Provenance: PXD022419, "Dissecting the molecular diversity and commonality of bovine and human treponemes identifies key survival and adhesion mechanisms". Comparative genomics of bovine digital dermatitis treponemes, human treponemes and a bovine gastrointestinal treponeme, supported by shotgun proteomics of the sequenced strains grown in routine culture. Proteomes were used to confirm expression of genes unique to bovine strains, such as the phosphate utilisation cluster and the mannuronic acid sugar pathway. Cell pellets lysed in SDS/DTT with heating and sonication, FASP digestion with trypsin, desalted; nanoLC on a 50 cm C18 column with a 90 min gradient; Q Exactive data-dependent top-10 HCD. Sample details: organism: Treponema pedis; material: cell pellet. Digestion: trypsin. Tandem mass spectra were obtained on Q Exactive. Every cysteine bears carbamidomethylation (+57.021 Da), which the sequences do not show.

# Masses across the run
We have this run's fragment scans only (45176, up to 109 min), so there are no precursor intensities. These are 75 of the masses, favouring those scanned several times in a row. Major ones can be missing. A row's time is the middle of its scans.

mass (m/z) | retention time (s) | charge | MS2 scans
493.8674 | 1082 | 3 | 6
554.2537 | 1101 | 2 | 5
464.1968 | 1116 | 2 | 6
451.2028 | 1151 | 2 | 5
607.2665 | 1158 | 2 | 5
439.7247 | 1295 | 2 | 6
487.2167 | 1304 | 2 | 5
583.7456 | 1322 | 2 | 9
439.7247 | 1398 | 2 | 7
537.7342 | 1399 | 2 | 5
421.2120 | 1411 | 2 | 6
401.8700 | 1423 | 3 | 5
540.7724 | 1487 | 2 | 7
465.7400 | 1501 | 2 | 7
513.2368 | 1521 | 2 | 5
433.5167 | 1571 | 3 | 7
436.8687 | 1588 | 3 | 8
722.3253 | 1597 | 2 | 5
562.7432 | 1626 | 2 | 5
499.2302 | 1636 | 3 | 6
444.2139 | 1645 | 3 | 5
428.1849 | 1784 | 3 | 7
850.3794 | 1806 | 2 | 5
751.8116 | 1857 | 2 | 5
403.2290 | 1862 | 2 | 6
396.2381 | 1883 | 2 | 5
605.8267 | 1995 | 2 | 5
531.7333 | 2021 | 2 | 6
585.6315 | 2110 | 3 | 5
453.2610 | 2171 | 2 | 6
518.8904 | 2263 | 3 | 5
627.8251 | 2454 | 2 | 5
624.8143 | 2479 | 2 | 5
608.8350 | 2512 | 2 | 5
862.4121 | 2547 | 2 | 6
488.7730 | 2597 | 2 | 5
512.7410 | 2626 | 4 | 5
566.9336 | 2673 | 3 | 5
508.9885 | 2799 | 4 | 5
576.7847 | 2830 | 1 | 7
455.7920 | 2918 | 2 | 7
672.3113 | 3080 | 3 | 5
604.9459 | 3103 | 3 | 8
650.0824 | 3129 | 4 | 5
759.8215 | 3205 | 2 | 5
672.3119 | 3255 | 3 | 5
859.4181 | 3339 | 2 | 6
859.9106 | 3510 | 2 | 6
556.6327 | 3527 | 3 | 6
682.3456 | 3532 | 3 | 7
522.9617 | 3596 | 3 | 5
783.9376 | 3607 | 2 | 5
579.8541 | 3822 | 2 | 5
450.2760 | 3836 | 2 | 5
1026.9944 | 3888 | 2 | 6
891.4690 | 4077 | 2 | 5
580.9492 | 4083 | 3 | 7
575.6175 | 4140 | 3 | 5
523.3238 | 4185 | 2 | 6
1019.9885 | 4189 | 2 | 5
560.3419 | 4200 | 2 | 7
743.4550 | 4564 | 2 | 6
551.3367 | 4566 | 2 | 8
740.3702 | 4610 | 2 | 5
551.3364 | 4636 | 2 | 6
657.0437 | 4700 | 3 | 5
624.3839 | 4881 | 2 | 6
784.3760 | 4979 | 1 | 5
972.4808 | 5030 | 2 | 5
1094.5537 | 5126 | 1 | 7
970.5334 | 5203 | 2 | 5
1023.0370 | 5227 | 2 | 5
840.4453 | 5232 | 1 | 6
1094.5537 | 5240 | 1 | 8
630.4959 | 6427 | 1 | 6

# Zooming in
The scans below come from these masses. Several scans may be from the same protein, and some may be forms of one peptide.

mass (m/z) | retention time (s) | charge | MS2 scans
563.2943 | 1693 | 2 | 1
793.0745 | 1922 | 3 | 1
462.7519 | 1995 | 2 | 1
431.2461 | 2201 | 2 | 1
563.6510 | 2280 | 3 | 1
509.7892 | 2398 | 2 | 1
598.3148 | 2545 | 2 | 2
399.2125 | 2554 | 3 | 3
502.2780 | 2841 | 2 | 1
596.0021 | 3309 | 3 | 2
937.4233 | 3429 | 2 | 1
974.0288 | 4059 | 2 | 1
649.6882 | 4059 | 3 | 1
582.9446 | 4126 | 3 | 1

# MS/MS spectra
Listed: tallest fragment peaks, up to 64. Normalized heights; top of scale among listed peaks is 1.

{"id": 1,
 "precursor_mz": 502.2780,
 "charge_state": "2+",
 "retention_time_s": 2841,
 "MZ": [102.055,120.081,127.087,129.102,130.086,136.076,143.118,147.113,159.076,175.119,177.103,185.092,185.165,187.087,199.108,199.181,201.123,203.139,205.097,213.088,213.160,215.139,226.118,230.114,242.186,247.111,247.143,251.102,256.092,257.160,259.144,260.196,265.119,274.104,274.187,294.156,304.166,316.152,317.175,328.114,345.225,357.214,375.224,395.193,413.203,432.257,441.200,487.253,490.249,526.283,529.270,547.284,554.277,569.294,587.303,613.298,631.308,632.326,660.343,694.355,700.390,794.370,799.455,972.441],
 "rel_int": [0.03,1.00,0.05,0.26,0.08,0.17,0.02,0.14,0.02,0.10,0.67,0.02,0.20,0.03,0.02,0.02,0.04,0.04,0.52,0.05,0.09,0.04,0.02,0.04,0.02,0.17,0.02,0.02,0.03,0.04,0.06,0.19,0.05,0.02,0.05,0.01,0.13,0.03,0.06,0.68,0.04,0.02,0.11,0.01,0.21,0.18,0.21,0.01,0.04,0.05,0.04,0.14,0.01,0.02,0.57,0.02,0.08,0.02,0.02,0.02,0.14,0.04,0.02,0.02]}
Proposed peptide: GFVIPDDIK [near certain]
Matched peaks: 120.081: immonium F, 129.102: y1-H2O, 130.086: y1-NH3, 147.113: y1, 177.103: a2, 185.092: internal PD-CO, 185.165: internal VI-CO, 187.087: b2-H2O, 205.097: b2, 213.088: internal PD, 213.160: internal VI, 242.186: y2-H2O, 247.143: internal FV, 260.196: y2, 294.156: y5^2+, 304.166: b3, 328.114: internal PDD, 357.214: y3-H2O, 375.224: y3, 441.200: internal IPDD, 490.249: y4, 569.294: y5-H2O, 587.303: y5, 700.390: y6, 799.455: y7

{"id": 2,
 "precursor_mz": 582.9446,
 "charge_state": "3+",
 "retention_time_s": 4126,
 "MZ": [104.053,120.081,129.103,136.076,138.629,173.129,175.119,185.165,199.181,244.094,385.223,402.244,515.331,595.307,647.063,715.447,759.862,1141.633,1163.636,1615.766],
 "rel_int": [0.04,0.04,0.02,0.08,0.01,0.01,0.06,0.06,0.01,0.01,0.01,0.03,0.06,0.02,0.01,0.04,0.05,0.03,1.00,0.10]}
Proposed peptide: none found

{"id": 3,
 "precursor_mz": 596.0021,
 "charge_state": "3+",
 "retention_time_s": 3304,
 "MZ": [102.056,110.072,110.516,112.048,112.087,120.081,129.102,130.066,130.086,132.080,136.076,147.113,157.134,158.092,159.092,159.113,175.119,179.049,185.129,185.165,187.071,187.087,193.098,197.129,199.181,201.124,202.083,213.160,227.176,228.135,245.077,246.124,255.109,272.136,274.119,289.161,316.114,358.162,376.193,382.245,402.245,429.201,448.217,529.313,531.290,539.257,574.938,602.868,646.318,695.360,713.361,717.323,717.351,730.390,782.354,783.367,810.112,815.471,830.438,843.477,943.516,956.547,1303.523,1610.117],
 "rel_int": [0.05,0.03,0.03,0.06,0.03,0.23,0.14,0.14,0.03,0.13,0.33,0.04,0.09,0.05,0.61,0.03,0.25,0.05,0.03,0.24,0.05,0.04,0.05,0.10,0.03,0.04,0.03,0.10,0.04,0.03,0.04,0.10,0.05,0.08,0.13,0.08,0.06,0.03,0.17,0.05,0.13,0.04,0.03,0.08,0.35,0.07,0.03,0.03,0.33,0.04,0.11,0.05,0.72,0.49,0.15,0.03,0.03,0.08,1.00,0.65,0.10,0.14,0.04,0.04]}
Proposed peptide: KGPVFSNIILADEINR [near certain]
Matched peaks: 102.056: immonium E, 112.087: immonium R-NH3, 120.081: immonium F, 157.134: internal LA-CO, 158.092: y1-NH3, 175.119: y1, 185.129: internal LA, 187.071: internal AD, 197.129: internal PV, 199.181: internal II-CO, 202.083: internal SN, 227.176: internal II, 228.135: internal NI, 245.077: internal DE, 272.136: y2-NH3, 289.161: y2, 316.114: internal ADE, 358.162: internal DEI, 382.245: b4, 402.245: y3, 429.201: internal LADE, 448.217: internal VFSN, 529.313: b5, 531.290: y4, 646.318: y5, 713.361: b7-NH3, 717.351: y6, 730.390: b7, 830.438: y7, 843.477: b8, 943.516: y8, 956.547: b9

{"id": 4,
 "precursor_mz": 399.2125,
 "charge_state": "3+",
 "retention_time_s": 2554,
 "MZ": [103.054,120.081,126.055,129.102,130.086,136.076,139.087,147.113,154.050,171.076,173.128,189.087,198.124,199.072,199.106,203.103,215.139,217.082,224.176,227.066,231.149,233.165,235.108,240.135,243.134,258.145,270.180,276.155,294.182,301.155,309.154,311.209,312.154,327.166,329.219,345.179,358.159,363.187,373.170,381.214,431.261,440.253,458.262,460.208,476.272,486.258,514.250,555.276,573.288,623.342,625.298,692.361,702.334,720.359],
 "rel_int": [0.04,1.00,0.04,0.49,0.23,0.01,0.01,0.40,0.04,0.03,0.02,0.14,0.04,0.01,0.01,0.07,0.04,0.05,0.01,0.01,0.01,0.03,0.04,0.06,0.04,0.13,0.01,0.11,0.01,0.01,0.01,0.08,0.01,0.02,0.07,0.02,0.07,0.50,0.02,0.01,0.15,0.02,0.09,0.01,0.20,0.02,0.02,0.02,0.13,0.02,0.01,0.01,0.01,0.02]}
Proposed peptide: [Acetyl]-DSIKSFSELK [very likely] or [Acetyl]-DSIKSFSLEK [long shot]
The peaks leave doubt about the order of one residue pair.
Matched peaks (top candidate): 120.081: immonium F, 129.102: y1-H2O, 130.086: y1-NH3, 147.113: y1, 215.139: internal EL-CO, 217.082: a2, 227.066: b2-H2O, 235.108: internal SF, 243.134: internal EL, 311.209: internal SIK-H2O, 329.219: internal SIK, 358.159: b3, 458.262: y4-H2O, 460.208: b8-NH3^2+, 476.272: y4, 486.258: b4, 555.276: b5-H2O, 573.288: b5, 623.342: y5, 692.361: y6-H2O, 720.359: b6

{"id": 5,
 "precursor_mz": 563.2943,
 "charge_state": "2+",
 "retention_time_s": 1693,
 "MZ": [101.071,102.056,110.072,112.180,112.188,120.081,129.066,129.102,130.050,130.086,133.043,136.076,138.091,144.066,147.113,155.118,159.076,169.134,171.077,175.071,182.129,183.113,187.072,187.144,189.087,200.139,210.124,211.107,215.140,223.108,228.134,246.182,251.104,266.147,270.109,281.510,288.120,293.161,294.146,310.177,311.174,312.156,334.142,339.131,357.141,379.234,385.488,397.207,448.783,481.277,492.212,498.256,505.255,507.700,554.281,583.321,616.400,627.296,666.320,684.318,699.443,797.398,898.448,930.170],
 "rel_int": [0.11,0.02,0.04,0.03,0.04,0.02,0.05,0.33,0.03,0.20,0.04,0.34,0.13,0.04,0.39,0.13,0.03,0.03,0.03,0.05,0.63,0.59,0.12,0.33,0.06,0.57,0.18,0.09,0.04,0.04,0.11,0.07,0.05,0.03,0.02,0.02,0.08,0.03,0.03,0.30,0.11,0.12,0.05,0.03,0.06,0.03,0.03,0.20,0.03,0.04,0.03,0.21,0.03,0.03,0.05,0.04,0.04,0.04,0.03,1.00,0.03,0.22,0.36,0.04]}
Proposed peptide: QVTIGETSYK [near certain]
Matched peaks: 101.071: a1, 102.056: immonium E, 129.102: y1-H2O, 130.086: y1-NH3, 136.076: immonium Y, 147.113: y1, 159.076: internal GE-CO, 171.077: internal TS-H2O, 187.072: internal GE, 187.144: internal TI-CO, 189.087: internal TS, 200.139: a2, 210.124: b2-H2O, 211.107: b2-NH3, 215.140: internal TI, 223.108: internal SY-CO, 228.134: b2, 251.104: internal SY, 270.109: internal GET-H2O, 288.120: internal GET, 310.177: y2, 311.174: b3-H2O, 312.156: b3-NH3, 397.207: y3, 481.277: b5-H2O, 498.256: y4, 554.281: precursor-H2O^2+, 627.296: y5, 666.320: y6-H2O, 684.318: y6, 797.398: y7, 898.448: y8

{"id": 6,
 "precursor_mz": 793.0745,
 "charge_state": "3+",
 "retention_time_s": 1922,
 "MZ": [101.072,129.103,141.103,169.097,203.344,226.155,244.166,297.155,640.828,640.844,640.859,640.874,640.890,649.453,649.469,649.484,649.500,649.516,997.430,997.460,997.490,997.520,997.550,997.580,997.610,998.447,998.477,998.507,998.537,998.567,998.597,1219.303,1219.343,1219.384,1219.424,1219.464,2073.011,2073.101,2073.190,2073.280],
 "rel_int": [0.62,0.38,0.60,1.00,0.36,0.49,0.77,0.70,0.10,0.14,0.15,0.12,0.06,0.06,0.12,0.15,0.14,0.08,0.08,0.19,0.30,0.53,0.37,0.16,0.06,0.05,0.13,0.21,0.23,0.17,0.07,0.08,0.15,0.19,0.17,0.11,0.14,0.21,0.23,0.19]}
Proposed peptide: no peptide assigned

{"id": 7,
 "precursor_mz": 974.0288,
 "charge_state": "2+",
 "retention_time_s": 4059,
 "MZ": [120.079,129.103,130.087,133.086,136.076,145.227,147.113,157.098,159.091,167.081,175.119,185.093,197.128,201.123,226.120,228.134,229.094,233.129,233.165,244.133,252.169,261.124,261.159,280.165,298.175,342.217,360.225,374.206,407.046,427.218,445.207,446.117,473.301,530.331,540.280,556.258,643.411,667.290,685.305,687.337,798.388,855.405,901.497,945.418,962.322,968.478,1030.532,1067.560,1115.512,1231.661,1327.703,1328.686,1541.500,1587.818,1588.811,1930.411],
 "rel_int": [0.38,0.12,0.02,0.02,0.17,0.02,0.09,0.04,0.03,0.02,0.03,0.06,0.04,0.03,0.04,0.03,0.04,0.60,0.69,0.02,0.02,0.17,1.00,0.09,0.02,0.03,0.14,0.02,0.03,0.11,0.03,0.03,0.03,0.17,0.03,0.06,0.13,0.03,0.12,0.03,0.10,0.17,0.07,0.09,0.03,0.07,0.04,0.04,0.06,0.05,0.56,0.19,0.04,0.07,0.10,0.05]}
Proposed peptide: LFVPYPSLEEEIGIVNK [near certain]
Matched peaks: 120.079: immonium F, 129.103: y1-H2O, 130.087: y1-NH3, 136.076: immonium Y, 147.113: y1, 157.098: internal PS-CO, 167.081: internal PS-H2O, 185.093: internal PS, 197.128: internal VP, 201.123: internal SL, 233.129: internal PY-CO, 233.165: a2, 244.133: y2-NH3, 261.124: internal PY, 261.159: b2, 280.165: internal PSL-H2O, 298.175: internal PSL, 342.217: b3-H2O, 360.225: b3, 427.218: internal PSLE, 445.207: internal PYPS, 473.301: y4, 530.331: y5, 556.258: internal PSLEE, 643.411: y6, 685.305: internal PSLEEE, 901.497: y8, 1030.532: y9, 1327.703: y12, 1587.818: b14, 1588.811: b14 isotope

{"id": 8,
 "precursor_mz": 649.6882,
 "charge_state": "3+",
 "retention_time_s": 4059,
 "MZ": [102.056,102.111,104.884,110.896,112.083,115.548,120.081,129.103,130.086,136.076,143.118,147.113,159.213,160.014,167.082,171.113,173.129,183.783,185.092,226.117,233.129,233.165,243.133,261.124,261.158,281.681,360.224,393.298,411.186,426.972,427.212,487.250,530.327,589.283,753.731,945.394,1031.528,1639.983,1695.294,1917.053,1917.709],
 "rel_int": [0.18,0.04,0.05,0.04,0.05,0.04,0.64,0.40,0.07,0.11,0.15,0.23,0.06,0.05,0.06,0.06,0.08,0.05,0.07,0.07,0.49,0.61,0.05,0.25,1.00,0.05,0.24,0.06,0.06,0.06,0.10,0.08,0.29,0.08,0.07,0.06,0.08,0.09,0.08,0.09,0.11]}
The same neutral mass as scan 7, at another charge and at about the same time. Recurring here: that scan's b2, b3, y1 and y5.
Proposed peptide: LFVPYPSLEEEIGIVNK [very likely]
Matched peaks: 102.056: immonium E, 120.081: immonium F, 129.103: y1-H2O, 130.086: y1-NH3, 136.076: immonium Y, 143.118: internal IG-CO, 147.113: y1, 167.082: internal PS-H2O, 171.113: internal IG, 185.092: internal PS, 233.129: internal PY-CO, 233.165: a2, 243.133: internal LE, 261.124: internal PY, 261.158: b2, 360.224: b3, 530.327: y5

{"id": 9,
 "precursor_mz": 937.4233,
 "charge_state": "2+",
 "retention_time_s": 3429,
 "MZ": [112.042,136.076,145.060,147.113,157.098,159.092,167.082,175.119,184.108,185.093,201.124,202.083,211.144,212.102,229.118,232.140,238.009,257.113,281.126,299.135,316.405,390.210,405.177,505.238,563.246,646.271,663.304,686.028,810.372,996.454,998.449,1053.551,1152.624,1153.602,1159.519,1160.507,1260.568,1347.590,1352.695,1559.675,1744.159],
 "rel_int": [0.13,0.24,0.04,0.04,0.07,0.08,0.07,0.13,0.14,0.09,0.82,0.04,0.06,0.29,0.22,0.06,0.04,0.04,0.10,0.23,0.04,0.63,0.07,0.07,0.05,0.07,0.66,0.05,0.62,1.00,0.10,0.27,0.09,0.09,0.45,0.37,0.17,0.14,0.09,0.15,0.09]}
Proposed peptide: DISPNSTYWFGTDSAGR [near certain]
Matched peaks: 136.076: immonium Y, 157.098: internal SP-CO, 159.092: immonium W, 167.082: internal SP-H2O, 175.119: y1, 184.108: internal PN-CO, 185.093: internal SP, 201.124: a2, 202.083: internal NS, 212.102: internal PN, 229.118: b2, 232.140: y2, 281.126: internal SPN-H2O, 299.135: internal SPN, 390.210: y4, 505.238: y5, 563.246: internal PNSTY, 646.271: y7-NH3, 663.304: y7, 810.372: y8, 996.454: y9, 1159.519: y10, 1260.568: y11, 1347.590: y12

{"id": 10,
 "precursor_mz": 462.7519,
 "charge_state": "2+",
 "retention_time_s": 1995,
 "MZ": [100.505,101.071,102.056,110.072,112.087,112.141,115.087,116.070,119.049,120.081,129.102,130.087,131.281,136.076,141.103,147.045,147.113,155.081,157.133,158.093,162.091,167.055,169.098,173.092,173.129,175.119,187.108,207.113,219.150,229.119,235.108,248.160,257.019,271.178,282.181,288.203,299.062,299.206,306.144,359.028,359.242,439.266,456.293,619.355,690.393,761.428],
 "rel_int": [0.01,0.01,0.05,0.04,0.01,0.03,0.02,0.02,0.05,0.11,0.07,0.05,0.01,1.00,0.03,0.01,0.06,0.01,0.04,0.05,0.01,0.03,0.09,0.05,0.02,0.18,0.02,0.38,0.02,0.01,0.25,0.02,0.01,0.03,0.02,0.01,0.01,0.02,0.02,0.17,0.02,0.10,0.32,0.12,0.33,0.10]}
Proposed peptide: YAAYPALR [near certain]
Matched peaks: 112.087: immonium R-NH3, 136.076: immonium Y, 141.103: internal PA-CO, 158.093: y1-NH3, 169.098: internal PA, 175.119: y1, 207.113: a2, 235.108: b2, 271.178: y2-NH3, 282.181: internal PAL, 288.203: y2, 306.144: b3, 359.242: y3, 439.266: y4-NH3, 456.293: y4, 619.355: y5, 690.393: y6, 761.428: y7

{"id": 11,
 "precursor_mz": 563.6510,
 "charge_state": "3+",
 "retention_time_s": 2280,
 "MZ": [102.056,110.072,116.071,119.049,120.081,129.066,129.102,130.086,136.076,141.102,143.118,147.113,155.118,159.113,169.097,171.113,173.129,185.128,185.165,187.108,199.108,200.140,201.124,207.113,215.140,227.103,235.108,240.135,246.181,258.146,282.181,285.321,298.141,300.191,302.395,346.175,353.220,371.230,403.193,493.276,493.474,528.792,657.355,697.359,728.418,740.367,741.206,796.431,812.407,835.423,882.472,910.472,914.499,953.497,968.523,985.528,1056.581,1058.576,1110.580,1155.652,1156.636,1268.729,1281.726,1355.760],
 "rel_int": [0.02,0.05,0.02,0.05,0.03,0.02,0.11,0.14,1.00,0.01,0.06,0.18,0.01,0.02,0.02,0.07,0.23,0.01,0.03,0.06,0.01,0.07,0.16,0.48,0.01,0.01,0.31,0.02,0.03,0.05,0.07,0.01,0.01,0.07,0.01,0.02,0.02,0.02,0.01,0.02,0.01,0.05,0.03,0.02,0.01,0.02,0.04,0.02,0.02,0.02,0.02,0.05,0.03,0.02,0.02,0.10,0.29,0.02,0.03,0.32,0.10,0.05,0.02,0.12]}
Proposed peptide: YAVSIVAATRPAENVK [near certain]
Matched peaks: 102.056: immonium E, 129.102: y1-H2O, 130.086: y1-NH3, 136.076: immonium Y, 141.102: internal PA-CO, 143.118: internal AV-CO, 147.113: y1, 159.113: internal VS-CO, 169.097: internal PA, 171.113: internal AV, 173.129: internal SI-CO, 187.108: internal VS, 201.124: internal SI, 207.113: a2, 235.108: b2, 240.135: internal AVS-H2O, 246.181: y2, 258.146: internal AVS, 282.181: internal VSI-H2O, 298.141: internal PAE, 300.191: internal VSI, 371.230: internal AVSI, 403.193: b4-H2O, 493.276: y9^2+, 528.792: y10^2+, 657.355: y6, 796.431: y7-NH3, 914.499: y8, 968.523: y9-NH3, 985.528: y9, 1056.581: y10, 1155.652: y11, 1268.729: y12, 1355.760: y13

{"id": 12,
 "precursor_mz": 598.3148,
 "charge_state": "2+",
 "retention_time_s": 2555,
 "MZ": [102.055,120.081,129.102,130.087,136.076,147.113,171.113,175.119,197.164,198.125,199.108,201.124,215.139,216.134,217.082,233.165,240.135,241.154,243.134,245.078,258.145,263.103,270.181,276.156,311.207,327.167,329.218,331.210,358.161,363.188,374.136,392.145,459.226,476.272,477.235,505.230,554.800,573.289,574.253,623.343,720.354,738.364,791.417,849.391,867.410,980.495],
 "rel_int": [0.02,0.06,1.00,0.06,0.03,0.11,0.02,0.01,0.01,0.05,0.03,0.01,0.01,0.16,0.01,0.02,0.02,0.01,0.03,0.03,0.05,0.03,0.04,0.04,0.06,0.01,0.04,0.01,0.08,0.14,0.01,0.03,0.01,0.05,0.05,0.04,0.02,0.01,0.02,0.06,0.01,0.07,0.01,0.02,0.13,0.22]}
The same neutral mass as scan 4, at another charge and at about the same time. Recurring here: scan 4's b3, b5, b6, y1, y4 and y5.
Proposed peptide: [Acetyl]-DSIKSFSELK [very likely] or [Acetyl]-DSIKSFSLEK [long shot]
The peaks leave doubt about the order of one residue pair.
Matched peaks (top candidate): 102.055: immonium E, 120.081: immonium F, 129.102: y1-H2O, 130.087: y1-NH3, 147.113: y1, 217.082: a2, 245.078: b2, 358.161: b3, 476.272: y4, 573.289: b5, 623.343: y5, 720.354: b6

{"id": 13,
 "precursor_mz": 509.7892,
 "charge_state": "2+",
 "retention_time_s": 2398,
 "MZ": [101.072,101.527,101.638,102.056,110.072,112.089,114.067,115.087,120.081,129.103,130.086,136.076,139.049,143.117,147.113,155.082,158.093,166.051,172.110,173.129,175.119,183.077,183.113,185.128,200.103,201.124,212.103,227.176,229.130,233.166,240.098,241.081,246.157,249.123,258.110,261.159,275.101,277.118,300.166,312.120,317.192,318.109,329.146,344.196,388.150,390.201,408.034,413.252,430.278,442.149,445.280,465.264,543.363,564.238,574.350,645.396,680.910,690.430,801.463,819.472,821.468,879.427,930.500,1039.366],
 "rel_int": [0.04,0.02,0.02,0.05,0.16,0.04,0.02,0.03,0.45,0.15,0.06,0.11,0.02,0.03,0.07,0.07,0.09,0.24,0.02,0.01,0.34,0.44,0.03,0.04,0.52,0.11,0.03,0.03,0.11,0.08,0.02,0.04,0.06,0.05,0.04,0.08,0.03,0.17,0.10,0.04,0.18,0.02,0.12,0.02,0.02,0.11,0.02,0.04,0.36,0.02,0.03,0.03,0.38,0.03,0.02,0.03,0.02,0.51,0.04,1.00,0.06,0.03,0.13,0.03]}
Proposed peptide: AQEFILAAR [near certain]
Matched peaks: 101.072: immonium Q, 102.056: immonium E, 112.089: immonium R-NH3, 120.081: immonium F, 158.093: y1-NH3, 172.110: a2, 175.119: y1, 183.077: b2-NH3, 185.128: internal LA, 200.103: b2, 227.176: internal IL, 229.130: y2-NH3, 233.166: internal FI-CO, 240.098: internal QE-H2O, 246.157: y2, 249.123: internal EF-CO, 258.110: internal QE, 261.159: internal FI, 277.118: internal EF, 300.166: y3-NH3, 312.120: b3-NH3, 317.192: y3, 329.146: b3, 390.201: internal EFI, 413.252: y4-NH3, 430.278: y4, 445.280: internal FILA, 465.264: y8-H2O^2+, 543.363: y5, 690.430: y6, 801.463: y7-H2O, 819.472: y7, 930.500: y8-NH3

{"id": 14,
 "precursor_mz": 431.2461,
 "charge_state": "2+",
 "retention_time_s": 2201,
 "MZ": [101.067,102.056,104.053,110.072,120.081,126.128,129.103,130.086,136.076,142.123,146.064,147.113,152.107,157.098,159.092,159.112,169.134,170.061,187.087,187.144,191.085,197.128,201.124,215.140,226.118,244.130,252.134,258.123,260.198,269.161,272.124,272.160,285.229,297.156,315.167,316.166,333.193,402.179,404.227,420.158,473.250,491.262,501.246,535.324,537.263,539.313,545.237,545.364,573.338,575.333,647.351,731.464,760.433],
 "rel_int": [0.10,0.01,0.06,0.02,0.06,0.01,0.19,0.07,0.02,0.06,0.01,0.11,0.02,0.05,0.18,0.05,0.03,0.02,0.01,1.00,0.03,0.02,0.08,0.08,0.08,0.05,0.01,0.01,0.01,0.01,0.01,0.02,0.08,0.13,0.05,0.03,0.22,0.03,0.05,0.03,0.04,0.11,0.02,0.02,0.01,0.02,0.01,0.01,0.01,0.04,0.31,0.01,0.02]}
Proposed peptide: TLGVSAWK [near certain]
Matched peaks: 129.103: y1-H2O, 130.086: y1-NH3, 147.113: y1, 157.098: internal GV, 159.092: immonium W, 187.144: a2, 197.128: b2-H2O, 215.140: b2, 226.118: internal GVS-H2O, 244.130: internal GVS, 258.123: internal AW, 272.160: b3, 315.167: internal GVSA, 316.166: y2-NH3, 333.193: y2, 404.227: y3, 473.250: y4-H2O, 491.262: y4, 647.351: y6, 760.433: y7

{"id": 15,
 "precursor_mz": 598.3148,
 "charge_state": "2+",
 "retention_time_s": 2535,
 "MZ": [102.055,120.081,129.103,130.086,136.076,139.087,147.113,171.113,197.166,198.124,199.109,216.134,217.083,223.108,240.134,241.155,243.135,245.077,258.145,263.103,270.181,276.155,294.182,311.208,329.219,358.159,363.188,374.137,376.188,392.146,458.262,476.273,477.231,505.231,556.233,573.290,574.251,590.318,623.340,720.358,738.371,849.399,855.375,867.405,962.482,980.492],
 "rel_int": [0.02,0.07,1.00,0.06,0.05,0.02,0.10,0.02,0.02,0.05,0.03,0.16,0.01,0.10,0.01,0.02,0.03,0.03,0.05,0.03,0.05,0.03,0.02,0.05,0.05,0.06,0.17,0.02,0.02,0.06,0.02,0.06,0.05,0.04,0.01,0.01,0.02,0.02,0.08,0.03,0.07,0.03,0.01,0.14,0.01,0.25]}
Same precursor as scan 12 and at about the same time. Recurring here: that scan's b2, b3, b5, b6, y1, y4 and y5.
Proposed peptide: [Acetyl]-DSIKSFSELK [very likely] or [Acetyl]-DSIKSFSLEK [long shot]
The peaks leave doubt about the order of one residue pair.
Matched peaks (top candidate): 102.055: immonium E, 120.081: immonium F, 129.103: y1-H2O, 130.086: y1-NH3, 147.113: y1, 217.083: a2, 245.077: b2, 358.159: b3, 458.262: y4-H2O, 476.273: y4, 573.290: b5, 623.340: y5, 720.358: b6

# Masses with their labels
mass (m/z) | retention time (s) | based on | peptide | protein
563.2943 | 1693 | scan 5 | QVTIGETSYK | ATPase (S6A982)
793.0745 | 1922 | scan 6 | unknown | -
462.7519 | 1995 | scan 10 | YAAYPALR | ATPase (S6A982)
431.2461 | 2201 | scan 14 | TLGVSAWK | Peptide ABC transporter permease (S6A8X0)
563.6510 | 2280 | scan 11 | YAVSIVAATRPAENVK | ATPase (S6A982)
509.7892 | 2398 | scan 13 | AQEFILAAR | Peptide ABC transporter permease (S6A8X0)
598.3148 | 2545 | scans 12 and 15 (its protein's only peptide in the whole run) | [Acetyl]-DSIKSFSELK | Superfamily II DNA/RNA helicase (A0A7W8LLS6) (rests on one peptide)
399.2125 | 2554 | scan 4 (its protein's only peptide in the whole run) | [Acetyl]-DSIKSFSELK | Superfamily II DNA/RNA helicase (A0A7W8LLS6) (rests on one peptide)
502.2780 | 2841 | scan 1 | GFVIPDDIK | ATPase (S6A982)
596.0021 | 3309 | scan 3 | KGPVFSNIILADEINR | ATPase (S6A982)
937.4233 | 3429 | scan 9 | DISPNSTYWFGTDSAGR | Peptide ABC transporter permease (S6A8X0)
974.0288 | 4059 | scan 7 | LFVPYPSLEEEIGIVNK | ATPase (S6A982)
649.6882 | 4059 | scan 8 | LFVPYPSLEEEIGIVNK | ATPase (S6A982)
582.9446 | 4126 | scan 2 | unknown | -

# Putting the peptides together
- Scans 1, 3, 5, 7, 8, 10 and 11: 6 peptides of ATPase (TPE_2647, S6A982, Treponema pedis). These scans cover residues 97-112, 129-138, 172-188, 231-246 and 285-301 of its 331 residues.
- Scans 9, 13 and 14: 3 peptides of Peptide ABC transporter permease (TPE_2090, S6A8X0, Treponema pedis). These scans cover residues 76-92 and 194-210 of its 305 residues.